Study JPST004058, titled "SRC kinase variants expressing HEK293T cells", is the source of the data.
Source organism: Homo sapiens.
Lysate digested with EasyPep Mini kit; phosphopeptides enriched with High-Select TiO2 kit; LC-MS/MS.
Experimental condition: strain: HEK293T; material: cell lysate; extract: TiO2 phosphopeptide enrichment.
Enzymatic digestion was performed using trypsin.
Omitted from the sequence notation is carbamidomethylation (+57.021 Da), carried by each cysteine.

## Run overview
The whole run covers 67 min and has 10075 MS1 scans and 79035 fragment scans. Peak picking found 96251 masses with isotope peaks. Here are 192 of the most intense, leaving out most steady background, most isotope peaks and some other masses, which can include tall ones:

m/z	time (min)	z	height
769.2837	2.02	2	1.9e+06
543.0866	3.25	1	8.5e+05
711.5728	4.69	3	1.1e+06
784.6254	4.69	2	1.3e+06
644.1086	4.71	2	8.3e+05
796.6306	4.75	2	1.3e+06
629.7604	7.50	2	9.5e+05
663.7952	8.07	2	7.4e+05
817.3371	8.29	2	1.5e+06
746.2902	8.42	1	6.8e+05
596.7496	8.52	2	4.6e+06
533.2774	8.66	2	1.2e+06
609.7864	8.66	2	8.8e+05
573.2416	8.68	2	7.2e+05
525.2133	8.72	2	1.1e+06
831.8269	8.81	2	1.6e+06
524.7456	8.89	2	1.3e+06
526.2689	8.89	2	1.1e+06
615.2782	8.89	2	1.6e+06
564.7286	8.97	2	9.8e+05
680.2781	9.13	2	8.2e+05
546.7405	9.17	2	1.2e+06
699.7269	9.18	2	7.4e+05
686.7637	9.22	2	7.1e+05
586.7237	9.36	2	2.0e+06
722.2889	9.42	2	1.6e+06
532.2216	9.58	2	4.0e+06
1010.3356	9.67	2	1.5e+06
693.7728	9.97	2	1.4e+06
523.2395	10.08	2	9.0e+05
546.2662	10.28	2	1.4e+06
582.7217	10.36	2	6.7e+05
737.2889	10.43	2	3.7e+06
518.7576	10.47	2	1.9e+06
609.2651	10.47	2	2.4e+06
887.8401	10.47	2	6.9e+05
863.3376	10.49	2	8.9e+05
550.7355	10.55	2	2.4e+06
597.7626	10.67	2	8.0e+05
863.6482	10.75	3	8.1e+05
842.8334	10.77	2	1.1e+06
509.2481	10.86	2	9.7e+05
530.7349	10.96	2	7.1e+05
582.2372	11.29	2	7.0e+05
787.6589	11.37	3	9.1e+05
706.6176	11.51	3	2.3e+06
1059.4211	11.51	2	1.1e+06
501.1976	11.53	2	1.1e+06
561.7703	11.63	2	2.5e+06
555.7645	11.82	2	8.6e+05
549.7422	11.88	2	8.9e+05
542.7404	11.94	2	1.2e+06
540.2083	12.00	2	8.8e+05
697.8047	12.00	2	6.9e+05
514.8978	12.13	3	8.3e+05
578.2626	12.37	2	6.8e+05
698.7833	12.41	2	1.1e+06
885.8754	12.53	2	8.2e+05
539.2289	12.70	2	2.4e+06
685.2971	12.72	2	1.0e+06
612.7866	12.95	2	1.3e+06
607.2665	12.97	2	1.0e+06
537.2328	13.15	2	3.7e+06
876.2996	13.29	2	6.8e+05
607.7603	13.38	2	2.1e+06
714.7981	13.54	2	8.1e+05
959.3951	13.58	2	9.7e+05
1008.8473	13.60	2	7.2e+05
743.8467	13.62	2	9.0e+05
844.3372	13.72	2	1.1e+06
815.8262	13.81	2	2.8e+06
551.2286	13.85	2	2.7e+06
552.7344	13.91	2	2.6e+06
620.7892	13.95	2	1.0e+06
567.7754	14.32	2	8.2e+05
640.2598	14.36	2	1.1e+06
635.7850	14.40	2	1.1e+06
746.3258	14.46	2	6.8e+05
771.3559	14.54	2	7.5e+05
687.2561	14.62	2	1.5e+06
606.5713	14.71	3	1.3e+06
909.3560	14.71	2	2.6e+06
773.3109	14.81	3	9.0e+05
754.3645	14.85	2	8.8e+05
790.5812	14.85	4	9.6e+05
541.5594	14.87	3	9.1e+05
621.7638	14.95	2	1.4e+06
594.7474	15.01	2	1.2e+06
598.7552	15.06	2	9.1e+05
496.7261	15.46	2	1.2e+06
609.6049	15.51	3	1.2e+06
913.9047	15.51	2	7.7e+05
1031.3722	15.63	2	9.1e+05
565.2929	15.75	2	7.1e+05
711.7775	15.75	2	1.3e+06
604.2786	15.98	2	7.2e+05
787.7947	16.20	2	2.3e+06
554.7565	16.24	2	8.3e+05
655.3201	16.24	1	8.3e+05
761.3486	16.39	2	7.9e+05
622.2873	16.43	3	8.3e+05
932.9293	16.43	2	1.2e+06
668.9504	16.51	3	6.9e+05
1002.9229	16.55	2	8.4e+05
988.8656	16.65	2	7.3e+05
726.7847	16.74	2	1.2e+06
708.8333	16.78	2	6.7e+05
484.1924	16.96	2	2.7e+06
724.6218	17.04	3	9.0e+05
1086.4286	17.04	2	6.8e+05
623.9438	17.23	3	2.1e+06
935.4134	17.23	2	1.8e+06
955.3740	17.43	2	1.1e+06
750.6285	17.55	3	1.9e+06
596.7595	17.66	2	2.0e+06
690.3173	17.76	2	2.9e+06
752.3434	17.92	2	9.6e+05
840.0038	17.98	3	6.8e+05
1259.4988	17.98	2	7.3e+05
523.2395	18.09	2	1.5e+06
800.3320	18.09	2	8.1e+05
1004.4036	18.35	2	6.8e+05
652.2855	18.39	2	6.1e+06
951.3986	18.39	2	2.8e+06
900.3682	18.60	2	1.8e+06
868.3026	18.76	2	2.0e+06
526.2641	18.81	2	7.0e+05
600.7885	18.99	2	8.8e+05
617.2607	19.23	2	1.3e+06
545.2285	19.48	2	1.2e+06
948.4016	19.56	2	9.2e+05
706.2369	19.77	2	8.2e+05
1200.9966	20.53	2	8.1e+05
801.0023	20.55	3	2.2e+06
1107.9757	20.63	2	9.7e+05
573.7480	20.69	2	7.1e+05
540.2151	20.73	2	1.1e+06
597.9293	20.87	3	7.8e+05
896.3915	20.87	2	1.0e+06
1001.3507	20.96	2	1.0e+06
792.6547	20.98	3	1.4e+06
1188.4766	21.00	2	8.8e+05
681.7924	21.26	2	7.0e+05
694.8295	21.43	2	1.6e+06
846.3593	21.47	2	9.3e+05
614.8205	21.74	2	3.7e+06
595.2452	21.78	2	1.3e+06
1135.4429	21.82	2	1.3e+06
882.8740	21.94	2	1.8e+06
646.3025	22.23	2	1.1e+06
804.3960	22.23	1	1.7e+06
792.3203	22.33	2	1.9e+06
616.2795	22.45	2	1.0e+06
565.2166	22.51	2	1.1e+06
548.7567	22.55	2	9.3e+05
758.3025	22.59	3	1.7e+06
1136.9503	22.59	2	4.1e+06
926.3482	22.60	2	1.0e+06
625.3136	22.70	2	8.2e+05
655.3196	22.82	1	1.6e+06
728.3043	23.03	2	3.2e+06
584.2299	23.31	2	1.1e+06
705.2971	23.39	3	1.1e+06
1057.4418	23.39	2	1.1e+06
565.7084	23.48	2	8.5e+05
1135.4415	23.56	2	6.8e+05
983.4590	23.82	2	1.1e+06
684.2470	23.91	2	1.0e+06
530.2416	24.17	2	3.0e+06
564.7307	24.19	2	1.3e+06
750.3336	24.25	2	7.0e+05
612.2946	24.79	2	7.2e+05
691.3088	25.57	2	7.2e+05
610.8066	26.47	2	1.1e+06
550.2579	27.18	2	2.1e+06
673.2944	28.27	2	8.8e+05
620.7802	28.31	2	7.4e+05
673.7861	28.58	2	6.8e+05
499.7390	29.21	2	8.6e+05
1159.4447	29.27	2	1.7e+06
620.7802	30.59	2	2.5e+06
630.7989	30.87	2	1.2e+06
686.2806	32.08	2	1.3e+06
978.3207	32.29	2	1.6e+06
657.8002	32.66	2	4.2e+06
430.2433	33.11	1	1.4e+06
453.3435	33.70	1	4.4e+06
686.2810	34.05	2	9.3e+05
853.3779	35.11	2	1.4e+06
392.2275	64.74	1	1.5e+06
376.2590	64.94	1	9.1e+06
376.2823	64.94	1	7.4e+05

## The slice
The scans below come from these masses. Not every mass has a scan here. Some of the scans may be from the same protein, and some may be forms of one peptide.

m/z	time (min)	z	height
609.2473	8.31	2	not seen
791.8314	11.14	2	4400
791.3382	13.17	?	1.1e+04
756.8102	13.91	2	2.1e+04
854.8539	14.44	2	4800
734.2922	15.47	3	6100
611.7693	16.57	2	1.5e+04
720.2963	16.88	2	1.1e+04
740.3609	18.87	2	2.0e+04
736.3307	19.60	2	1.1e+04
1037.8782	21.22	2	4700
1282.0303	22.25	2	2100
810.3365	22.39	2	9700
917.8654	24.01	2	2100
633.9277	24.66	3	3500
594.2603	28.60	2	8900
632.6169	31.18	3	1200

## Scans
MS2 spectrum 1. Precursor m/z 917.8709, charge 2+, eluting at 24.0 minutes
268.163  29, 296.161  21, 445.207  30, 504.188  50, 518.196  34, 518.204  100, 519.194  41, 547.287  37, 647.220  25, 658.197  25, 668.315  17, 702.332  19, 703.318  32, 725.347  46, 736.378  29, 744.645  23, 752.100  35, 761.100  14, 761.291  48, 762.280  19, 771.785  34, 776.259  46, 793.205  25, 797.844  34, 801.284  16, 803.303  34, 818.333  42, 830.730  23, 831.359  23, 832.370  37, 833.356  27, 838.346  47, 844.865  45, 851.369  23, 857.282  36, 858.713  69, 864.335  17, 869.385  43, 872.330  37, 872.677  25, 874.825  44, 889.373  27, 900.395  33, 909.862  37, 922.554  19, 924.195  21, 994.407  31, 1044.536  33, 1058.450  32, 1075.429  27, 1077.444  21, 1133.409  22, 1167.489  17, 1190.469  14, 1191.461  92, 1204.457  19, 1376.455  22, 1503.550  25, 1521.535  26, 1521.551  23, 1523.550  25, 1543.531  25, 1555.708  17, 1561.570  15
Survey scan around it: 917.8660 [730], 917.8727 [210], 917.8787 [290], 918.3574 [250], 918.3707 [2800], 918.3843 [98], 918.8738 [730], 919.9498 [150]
Fragment annotation:
518.20	y3
761.29	y12++
1075.43	y8
1503.55	y12-H2O
831.36	y6
1521.55	y12
1133.41	b10
296.16	b3-H2O
1204.46	b11
702.33	y5
1190.47	y9
Peptide matches:
1) EAISDEDEDEALY[+79.9663]QK (secure, 99%)
From: Transport and Golgi organization protein 6 homolog (TANGO6, Q9C0B7)

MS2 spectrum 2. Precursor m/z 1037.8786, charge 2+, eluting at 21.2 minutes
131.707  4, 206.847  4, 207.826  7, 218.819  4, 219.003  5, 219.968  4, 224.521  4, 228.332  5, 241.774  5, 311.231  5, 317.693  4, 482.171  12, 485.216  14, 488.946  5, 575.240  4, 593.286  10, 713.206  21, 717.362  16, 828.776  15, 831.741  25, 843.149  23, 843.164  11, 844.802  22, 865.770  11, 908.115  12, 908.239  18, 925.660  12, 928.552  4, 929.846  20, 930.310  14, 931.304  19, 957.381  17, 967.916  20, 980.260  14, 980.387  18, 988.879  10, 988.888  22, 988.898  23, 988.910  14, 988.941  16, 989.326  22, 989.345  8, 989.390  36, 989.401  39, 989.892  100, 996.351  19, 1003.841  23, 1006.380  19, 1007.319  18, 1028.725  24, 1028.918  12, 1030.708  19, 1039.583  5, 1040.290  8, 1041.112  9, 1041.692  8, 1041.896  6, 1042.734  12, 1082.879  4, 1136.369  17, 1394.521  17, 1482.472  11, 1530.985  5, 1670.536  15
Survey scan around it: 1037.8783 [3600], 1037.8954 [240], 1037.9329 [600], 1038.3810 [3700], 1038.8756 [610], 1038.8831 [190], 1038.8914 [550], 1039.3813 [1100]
Fragment annotation:
988.89	precursor-H3PO4++
1136.37	b9
1670.54	b14
930.31	y15++
1482.47	b12
593.29	y5
Peptide matches:
1) KSPSS[+79.9663]DS[+79.9663]WTCADTSTER (outside chance, 15%)
2) KSPS[+79.9663]S[+79.9663]DSWTCADTSTER (outside chance, 15%)
3) KS[+79.9663]PSS[+79.9663]DSWTCADTSTER (outside chance, 10%)
4) KS[+79.9663]PSSDS[+79.9663]WTCADTSTER (outside chance, 10%)
These differ only in where the modification sits.
From: ADP-ribosylation factor GTPase-activating protein 1 (ARFGAP1, Q8N6T3), if the peptide is right

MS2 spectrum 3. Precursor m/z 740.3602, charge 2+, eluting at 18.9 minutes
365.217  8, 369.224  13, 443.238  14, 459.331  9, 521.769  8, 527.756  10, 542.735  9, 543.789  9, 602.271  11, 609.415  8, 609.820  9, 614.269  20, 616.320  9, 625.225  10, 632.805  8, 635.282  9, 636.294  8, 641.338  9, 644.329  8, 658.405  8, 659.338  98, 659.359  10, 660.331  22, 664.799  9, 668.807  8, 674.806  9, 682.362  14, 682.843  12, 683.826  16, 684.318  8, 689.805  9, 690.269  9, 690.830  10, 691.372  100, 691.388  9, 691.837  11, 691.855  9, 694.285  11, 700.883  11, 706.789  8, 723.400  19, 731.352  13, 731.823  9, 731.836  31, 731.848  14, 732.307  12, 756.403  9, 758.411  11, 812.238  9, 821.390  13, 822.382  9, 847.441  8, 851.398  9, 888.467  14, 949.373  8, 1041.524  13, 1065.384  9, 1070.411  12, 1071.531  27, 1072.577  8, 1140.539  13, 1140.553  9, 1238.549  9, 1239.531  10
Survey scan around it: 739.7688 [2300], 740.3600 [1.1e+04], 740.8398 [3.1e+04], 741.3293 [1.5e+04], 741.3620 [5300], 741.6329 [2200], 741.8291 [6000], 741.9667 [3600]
Fragment annotation:
691.37	precursor-H3PO4++
659.34	y6
1071.53	y10
723.40	b7-H3PO4
683.83	y12++
731.85	precursor-NH3++
731.35	precursor-H2O++
821.39	b7
758.41	y7
527.76	y10-NH3++
1238.55	y11
674.81	y12-H2O++
635.28	b5
641.34	y6-H2O
1140.55	y11-H3PO4
Peptide matches:
1) IKS[+79.9663]PESVPVDSNK (secure, 99%)
From: ATPase family AAA domain-containing protein 5 (ATAD5, Q96QE3)

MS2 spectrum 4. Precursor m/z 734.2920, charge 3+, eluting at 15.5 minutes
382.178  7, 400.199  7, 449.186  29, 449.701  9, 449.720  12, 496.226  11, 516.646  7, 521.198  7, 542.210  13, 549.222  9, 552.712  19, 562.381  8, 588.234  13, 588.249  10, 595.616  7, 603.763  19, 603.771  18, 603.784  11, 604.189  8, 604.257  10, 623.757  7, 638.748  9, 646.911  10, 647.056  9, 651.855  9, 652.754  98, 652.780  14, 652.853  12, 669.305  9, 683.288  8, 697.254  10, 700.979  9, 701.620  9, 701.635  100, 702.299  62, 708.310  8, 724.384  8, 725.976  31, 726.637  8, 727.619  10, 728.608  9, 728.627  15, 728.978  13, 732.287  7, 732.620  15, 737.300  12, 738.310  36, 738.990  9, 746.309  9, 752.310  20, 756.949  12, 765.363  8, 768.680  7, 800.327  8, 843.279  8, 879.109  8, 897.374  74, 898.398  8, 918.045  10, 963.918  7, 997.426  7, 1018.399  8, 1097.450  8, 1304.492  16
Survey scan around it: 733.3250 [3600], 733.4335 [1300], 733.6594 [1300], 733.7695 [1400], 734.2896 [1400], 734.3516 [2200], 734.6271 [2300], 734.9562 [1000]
Fragment annotation:
701.64	precursor-H3PO4+++
652.75	b10++
897.37	y8
449.19	y8++
552.71	b8++
603.76	b10-H3PO4++
1304.49	b10
588.23	b9++
728.61	precursor-NH3+++
549.22	y10++
1097.45	y10
800.33	y7
400.20	y8-H3PO4++
382.18	b6-H3PO4++
Peptide matches:
1) KRS[+79.9663]ELS[+79.9663]QDAEPAGS[+79.9663]QETK (uncertain, 50%)
2) KRS[+79.9663]ELS[+79.9663]QDAEPAGSQET[+79.9663]K (outside chance, 5%)
These differ only in where the modification sits.
From: U3 small nucleolar RNA-associated protein 14 homolog A (UTP14A, Q9BVJ6), if the peptide is right

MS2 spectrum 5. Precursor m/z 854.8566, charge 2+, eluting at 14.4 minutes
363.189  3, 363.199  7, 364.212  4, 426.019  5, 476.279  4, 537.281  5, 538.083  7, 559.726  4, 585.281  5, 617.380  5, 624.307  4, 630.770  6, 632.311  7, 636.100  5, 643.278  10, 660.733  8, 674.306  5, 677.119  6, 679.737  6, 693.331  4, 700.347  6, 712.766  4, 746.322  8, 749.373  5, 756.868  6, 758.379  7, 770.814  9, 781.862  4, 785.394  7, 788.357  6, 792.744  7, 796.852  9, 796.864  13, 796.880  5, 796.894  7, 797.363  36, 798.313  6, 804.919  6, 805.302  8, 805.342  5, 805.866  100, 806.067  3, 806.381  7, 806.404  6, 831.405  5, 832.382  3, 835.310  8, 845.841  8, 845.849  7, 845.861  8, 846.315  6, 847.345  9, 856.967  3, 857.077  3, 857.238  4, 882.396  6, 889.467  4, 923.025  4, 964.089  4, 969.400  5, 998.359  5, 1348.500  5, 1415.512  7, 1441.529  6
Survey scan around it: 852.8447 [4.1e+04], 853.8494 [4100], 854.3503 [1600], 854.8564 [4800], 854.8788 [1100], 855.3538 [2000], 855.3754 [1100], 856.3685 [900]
Fragment annotation:
805.87	precursor-H3PO4++
643.28	y5
363.20	y3
1415.51	b13-H2O
845.85	precursor-H2O++
1441.53	y13-NH3
798.31	y14++
882.40	b9-NH3
537.28	b5
998.36	y8
624.31	b6
476.28	y4
693.33	b7-H2O
Peptide matches:
1) LHQSASSSTS[+79.9663]S[+79.9663]LSTR (outside chance, 30%)
2) LHQSASSS[+79.9663]TSS[+79.9663]LSTR (outside chance, 25%)
3) LHQSASSST[+79.9663]SS[+79.9663]LSTR (outside chance, 10%)
4) LHQSASSS[+79.9663]TS[+79.9663]SLSTR (outside chance, 5%)
These differ only in where the modification sits.
From: Rho guanine nucleotide exchange factor 11 (ARHGEF11, O15085), if the peptide is right

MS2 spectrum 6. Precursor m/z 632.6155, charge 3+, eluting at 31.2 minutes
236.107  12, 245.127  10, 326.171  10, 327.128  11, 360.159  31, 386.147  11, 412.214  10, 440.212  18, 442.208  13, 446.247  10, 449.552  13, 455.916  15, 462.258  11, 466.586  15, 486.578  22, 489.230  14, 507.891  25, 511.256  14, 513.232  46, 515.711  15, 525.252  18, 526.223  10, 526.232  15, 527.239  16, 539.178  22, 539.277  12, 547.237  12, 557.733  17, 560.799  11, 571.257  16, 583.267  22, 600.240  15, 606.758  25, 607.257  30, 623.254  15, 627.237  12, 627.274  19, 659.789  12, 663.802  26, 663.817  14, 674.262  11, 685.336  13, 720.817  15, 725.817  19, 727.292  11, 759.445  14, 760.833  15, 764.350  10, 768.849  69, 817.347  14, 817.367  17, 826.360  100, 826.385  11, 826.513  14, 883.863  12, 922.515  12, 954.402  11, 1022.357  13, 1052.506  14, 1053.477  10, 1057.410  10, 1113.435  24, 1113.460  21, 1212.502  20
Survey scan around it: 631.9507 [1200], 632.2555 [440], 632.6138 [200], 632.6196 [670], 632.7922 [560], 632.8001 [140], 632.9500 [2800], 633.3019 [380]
Fragment annotation:
826.36	y14++
768.85	y13++
360.16	b3
607.26	y10++ isotope
606.76	y10++
1113.44	y9
1212.50	y10
440.21	int. DPNI
571.26	b5
817.35	b14-NH3++
327.13	int. DPN
245.13	b2
Peptide matches:
1) IMDPNIVGSEHY[+79.9663]DVAR (probable, 90%)
From: ATP synthase F(1) complex subunit beta, mitochondrial (ATP5F1B, P06576)

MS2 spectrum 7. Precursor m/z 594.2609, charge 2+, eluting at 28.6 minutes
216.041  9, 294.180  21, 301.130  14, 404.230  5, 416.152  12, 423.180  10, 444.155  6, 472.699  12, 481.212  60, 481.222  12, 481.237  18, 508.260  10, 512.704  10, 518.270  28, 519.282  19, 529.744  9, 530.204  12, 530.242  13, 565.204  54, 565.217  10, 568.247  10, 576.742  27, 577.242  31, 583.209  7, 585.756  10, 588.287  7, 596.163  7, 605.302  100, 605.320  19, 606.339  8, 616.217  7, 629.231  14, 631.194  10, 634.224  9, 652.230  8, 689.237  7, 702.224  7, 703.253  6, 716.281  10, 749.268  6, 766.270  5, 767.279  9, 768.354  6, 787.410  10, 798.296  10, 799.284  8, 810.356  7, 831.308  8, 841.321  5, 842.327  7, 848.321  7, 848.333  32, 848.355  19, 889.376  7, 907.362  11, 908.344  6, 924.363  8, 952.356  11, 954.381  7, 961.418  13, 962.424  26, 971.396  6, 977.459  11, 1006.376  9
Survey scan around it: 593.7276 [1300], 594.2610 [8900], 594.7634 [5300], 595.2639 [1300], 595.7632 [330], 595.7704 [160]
Fragment annotation:
605.30	y5
481.21	y7++
565.20	b4-H2O
848.33	y6
518.27	y4
301.13	int. NW
961.42	y7
472.70	y7-NH3++
416.15	y6-NH3++
952.36	b7-H2O
585.76	precursor-NH3++
631.19	int. Y[+79.9663]SNW
529.74	y8++
216.04	imm. Y(ph)
652.23	b5-H2O
831.31	y6-NH3
583.21	b4
588.29	y5-NH3
444.16	int. LY[+79.9663]S
404.23	y3
766.27	b6-H2O
841.32	int. PLY[+79.9663]SNW
Peptide matches:
1) EPLY[+79.9663]SNWAK (secure, 99%)
From: Kinesin-like protein KIF1B (KIF1B, O60333)

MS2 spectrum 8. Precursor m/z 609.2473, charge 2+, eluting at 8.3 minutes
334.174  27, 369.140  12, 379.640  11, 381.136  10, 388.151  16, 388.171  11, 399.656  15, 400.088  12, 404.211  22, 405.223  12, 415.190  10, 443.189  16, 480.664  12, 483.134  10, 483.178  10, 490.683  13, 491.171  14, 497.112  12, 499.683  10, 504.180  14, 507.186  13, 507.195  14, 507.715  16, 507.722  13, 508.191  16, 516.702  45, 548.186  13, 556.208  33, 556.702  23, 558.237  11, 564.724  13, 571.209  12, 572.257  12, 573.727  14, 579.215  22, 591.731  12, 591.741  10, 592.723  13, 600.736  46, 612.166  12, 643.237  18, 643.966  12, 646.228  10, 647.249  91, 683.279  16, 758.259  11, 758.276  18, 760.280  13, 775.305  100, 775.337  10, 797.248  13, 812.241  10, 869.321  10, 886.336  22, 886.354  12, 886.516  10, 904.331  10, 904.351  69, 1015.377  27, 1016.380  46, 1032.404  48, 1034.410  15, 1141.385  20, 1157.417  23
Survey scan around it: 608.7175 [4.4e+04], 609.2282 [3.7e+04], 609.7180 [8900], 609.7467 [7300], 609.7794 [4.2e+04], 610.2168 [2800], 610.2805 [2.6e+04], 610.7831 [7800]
Fragment annotation:
775.31	y6
647.25	y5
904.35	y7
1032.40	y8
600.74	precursor-NH3++
516.70	y8++
1015.38	y8-NH3
886.34	y7-H2O
404.21	y4
758.28	y6-NH3
508.19	y8-NH3++
443.19	b4
388.15	y6++
573.73	y9++
564.72	y9-H2O++
797.25	b6-NH3
379.64	y6-NH3++
Peptide matches:
1) ANQEQY[+79.9663]AEGK (secure, 99%)
From: Mortality factor 4-like protein 1 (MORF4L1, Q9UBU8)

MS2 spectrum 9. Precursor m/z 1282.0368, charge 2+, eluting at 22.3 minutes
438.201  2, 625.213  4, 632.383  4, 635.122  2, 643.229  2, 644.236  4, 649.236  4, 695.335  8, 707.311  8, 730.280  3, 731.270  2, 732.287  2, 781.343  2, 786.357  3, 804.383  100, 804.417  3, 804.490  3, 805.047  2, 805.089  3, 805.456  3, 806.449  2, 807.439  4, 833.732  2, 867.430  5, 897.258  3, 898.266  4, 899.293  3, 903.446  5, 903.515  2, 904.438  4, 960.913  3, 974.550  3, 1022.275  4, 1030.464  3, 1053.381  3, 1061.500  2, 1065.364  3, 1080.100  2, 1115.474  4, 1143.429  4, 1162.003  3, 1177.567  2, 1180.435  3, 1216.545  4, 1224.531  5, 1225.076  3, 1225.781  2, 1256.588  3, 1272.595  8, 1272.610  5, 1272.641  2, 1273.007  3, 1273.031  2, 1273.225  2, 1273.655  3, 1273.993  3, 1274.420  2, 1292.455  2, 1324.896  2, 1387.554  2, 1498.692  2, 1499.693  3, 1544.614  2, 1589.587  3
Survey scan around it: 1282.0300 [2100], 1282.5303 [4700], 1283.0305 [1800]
Fragment annotation:
804.38	y8
707.31	y7
903.45	y9
1272.61	y13
625.21	b6-H2O
960.91	y19++
786.36	y8-H2O
1499.69	y15 isotope
897.26	b8
1065.36	b10
1589.59	b15
1162.00	y23++
643.23	b6
438.20	int. PEPN
1273.03	precursor-H2O++
1498.69	y15
1061.50	y11
1274.42	b12-NH3
Peptide matches:
1) [-17.0265]-QENSSNSS[+79.9663]PAPEPNSAVPSDGTEAK (favoured, 75%)
2) [-17.0265]-QENSSNS[+79.9663]SPAPEPNSAVPSDGTEAK (outside chance, 15%)
These differ only in where the modification sits.
From: B-cell CLL/lymphoma 7 protein family member A (BCL7A, Q4VC05)

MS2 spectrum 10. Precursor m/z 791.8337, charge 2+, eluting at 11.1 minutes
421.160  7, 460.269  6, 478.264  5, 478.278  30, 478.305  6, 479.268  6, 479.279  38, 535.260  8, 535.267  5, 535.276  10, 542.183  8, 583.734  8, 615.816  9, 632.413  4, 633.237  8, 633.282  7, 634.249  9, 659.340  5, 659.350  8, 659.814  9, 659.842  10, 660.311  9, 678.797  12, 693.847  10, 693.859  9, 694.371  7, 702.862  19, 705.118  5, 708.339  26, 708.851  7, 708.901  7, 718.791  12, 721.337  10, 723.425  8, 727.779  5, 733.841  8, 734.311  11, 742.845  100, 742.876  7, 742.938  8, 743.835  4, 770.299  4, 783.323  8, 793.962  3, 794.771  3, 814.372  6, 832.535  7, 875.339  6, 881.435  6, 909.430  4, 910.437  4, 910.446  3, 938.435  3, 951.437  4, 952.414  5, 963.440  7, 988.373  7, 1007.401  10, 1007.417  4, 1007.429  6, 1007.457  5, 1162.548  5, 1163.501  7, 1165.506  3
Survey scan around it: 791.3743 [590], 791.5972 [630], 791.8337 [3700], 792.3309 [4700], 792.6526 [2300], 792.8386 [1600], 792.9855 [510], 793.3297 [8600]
Fragment annotation:
742.85	precursor-H3PO4++
478.28	y4
708.34	y12++
718.79	b12++
659.81	y11++
660.31	y11++ isotope
535.26	b5-H3PO4
783.32	precursor-NH3++
633.24	b5
421.16	b3
460.27	y4-H2O
659.34	y12-H3PO4++
1007.42	b9-H3PO4
770.30	b6
Peptide matches:
1) S[+79.9663]PRPDHPGT[+79.9663]PPHK (secure, 99%)
From: Wee1-like protein kinase (WEE1, P30291)

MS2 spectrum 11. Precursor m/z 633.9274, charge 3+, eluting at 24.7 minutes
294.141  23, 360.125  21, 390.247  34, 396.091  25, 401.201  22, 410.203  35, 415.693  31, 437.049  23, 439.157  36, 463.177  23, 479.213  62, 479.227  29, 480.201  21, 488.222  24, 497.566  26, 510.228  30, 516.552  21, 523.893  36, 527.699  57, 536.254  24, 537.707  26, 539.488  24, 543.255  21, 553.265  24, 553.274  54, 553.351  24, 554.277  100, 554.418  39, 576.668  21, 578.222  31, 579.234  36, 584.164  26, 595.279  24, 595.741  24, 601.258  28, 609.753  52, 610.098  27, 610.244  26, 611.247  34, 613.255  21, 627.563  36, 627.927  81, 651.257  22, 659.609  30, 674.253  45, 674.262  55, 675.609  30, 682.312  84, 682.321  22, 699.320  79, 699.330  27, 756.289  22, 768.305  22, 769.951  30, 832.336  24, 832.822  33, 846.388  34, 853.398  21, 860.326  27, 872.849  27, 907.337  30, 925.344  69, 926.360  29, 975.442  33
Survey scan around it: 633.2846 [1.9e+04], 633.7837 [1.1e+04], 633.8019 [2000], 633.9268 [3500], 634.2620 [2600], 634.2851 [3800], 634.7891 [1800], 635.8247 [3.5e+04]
Fragment annotation: none
Peptide matches: not identified

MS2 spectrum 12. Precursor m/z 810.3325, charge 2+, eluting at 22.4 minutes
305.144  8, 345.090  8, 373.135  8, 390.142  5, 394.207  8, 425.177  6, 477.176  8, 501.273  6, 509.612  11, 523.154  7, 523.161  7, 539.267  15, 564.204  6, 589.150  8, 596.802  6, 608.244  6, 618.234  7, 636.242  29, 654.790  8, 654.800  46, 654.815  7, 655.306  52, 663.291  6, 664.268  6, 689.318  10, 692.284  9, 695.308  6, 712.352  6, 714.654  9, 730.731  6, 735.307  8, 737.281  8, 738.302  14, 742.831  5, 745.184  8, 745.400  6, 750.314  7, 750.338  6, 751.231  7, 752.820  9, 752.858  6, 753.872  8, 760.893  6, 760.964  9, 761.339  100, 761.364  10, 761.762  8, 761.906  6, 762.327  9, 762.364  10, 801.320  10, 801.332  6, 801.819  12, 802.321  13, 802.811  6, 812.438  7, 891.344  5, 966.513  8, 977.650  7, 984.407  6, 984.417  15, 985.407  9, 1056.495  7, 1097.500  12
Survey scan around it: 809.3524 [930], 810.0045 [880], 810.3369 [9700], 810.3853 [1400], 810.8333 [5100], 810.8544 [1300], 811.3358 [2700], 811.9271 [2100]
Fragment annotation:
761.34	precursor-H3PO4++
655.31	y11++ isotope
654.80	y11++
636.24	b6
984.42	y8
738.30	y12++
802.32	precursor-NH3++ isotope
801.82	precursor-NH3++
1097.50	y9
689.32	y12-H3PO4++
801.32	precursor-H2O++
737.28	b13++
477.18	y3
618.23	b6-H2O
523.15	b5
750.31	y6
425.18	b5-H3PO4
608.24	a6
564.20	y4
390.14	y2
Peptide matches:
1) SGS[+79.9663]PNLPHSVSSY[+79.9663]K (secure, 98%)
From: RNA-binding protein 20 (RBM20, Q5T481)

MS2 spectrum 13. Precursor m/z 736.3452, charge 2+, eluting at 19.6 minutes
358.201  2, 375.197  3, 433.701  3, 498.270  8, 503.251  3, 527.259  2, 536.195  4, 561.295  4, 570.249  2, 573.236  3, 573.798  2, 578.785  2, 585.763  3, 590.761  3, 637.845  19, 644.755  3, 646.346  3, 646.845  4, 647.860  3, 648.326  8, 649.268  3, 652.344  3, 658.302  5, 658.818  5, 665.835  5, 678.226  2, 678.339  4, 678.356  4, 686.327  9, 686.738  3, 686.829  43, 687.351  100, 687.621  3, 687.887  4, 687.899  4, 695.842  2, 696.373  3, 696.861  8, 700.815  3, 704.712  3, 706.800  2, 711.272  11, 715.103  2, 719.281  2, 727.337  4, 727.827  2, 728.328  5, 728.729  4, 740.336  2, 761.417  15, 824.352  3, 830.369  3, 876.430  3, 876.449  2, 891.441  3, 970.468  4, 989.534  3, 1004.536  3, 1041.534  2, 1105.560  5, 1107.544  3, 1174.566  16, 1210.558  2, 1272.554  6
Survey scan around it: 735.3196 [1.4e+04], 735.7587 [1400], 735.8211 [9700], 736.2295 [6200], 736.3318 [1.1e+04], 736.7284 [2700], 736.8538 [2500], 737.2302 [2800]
Fragment annotation:
687.35	precursor-H3PO4++
1174.57	y11-H3PO4
761.42	y7
711.27	b6
498.27	b5-H3PO4
648.33	y6
1272.55	y11
1105.56	y10
727.34	precursor-H2O++
561.30	y5
824.35	b7
700.82	y12++
1210.56	b11
876.45	y8
727.83	precursor-NH3++
Peptide matches:
1) AKS[+79.9663]TQDLSEGISR (probable, 90%)
2) AKST[+79.9663]QDLSEGISR (outside chance, 5%)
These differ only in where the modification sits.
From: A-kinase anchor protein 5 (AKAP5, P24588)

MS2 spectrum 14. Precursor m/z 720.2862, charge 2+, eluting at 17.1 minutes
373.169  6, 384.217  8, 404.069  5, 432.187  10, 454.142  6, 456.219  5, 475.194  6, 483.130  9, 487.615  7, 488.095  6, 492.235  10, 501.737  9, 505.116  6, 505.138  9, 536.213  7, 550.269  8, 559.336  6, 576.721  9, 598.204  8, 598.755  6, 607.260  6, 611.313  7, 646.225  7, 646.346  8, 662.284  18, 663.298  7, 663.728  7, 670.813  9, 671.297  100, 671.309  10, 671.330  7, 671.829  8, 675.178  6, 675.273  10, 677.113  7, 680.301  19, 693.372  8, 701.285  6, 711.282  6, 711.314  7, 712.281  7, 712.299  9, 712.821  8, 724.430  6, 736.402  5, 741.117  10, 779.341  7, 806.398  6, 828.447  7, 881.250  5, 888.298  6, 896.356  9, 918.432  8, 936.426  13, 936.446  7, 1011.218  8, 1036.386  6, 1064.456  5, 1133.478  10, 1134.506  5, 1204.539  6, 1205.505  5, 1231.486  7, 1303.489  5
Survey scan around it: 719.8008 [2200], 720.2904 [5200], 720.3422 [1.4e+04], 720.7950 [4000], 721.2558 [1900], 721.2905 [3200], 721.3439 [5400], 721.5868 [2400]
Fragment annotation:
671.30	precursor-H3PO4++
1133.48	y10-H3PO4
896.36	b8-H3PO4
505.14	b4
646.35	y6
536.21	b5-H3PO4
1231.49	y10
711.28	precursor-H2O++
806.40	y7
1204.54	y11-H3PO4
1064.46	y9
881.25	b7
Peptide matches:
1) HAS[+79.9663]EECSLEAAR (secure, 98%)
From: Structure-specific endonuclease subunit SLX4 (SLX4, Q8IY92)

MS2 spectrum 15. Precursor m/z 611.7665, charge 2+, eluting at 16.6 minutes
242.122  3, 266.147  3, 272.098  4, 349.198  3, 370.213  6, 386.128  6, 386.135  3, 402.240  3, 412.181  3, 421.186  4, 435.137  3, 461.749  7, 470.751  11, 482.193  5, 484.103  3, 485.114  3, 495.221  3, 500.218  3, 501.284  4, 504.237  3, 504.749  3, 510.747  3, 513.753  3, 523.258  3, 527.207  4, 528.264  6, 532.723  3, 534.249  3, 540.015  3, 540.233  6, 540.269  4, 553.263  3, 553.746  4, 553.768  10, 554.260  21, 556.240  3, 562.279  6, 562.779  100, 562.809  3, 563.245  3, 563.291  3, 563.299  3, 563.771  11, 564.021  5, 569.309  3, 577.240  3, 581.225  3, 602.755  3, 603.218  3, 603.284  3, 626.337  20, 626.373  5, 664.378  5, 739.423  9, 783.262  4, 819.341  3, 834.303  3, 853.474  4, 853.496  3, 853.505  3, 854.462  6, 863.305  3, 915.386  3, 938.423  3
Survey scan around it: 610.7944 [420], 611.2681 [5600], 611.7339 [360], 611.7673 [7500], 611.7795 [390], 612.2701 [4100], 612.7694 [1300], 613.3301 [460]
Fragment annotation:
562.78	precursor-H3PO4++
626.34	y6
470.75	y9++
739.42	y7
461.75	y9-H2O++
528.26	y10++
386.13	b4-H3PO4
370.21	y7++
853.47	y8
569.31	y5
556.24	b6-H3PO4
484.10	b4
602.76	precursor-H2O++
Peptide matches:
1) S[+79.9663]DSNLGGHSIR (secure, 98%)
From: Zinc finger protein 638 (ZNF638, Q14966)

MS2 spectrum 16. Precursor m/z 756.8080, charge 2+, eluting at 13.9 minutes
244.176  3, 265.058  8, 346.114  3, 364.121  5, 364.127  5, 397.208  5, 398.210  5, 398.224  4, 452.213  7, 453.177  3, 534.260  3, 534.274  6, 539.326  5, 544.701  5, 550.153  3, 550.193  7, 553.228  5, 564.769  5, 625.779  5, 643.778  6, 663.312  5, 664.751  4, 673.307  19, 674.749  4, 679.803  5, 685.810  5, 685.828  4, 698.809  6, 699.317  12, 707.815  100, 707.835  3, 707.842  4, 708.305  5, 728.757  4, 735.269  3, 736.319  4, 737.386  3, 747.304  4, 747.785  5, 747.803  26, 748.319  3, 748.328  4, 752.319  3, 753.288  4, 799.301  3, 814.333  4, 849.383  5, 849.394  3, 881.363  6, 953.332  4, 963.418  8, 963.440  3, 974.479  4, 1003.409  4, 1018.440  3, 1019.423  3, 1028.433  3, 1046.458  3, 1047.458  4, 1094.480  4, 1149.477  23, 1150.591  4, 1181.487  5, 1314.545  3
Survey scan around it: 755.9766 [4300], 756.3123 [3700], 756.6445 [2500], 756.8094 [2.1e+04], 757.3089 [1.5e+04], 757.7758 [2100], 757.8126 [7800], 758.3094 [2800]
Fragment annotation:
707.82	precursor-H3PO4++
747.80	precursor-H2O++
1149.48	y10
673.31	y12++
265.06	b2
963.42	y8
550.19	b5
452.21	b5-H3PO4
881.36	b9-H3PO4
849.38	y7
663.31	y5
364.13	b3
1181.49	b11-H3PO4
397.21	y3
674.75	b12-H2O++
735.27	b7
534.26	y4
752.32	b8-H3PO4
1018.44	b10-H3PO4
346.11	b3-H2O
Peptide matches:
1) S[+79.9663]PVGENADEHYSK (secure, 99%)
From: Mediator of RNA polymerase II transcription subunit 12-like protein (MED12L, Q86YW9)

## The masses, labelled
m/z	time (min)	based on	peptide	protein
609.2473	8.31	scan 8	ANQEQY[+79.9663]AEGK	MORF4L1
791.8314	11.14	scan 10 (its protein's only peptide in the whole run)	S[+79.9663]PRPDHPGT[+79.9663]PPHK	WEE1 (rests on one peptide)
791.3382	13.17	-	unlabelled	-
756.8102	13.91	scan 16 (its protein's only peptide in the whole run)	S[+79.9663]PVGENADEHYSK	MED12L (rests on one peptide)
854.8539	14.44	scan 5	LHQSASSSTS[+79.9663]S[+79.9663]LSTR (only a guess)	ARHGEF11, if the peptide is right
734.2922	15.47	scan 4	KRS[+79.9663]ELS[+79.9663]QDAEPAGS[+79.9663]QETK (uncertain)	UTP14A, if the peptide is right
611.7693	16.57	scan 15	S[+79.9663]DSNLGGHSIR	ZNF638
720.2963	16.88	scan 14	HAS[+79.9663]EECSLEAAR	SLX4
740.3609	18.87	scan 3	IKS[+79.9663]PESVPVDSNK	ATAD5
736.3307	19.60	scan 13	AKS[+79.9663]TQDLSEGISR (site uncertain)	AKAP5
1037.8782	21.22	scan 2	KSPSS[+79.9663]DS[+79.9663]WTCADTSTER (only a guess)	ARFGAP1, if the peptide is right
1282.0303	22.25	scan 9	[-17.0265]-QENSSNSS[+79.9663]PAPEPNSAVPSDGTEAK (site uncertain)	BCL7A
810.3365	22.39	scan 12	SGS[+79.9663]PNLPHSVSSY[+79.9663]K	RBM20
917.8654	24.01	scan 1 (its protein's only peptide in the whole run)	EAISDEDEDEALY[+79.9663]QK	TANGO6 (rests on one peptide)
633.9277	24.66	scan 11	unlabelled	-
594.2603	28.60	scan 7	EPLY[+79.9663]SNWAK	KIF1B
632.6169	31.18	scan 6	IMDPNIVGSEHY[+79.9663]DVAR	ATP5F1B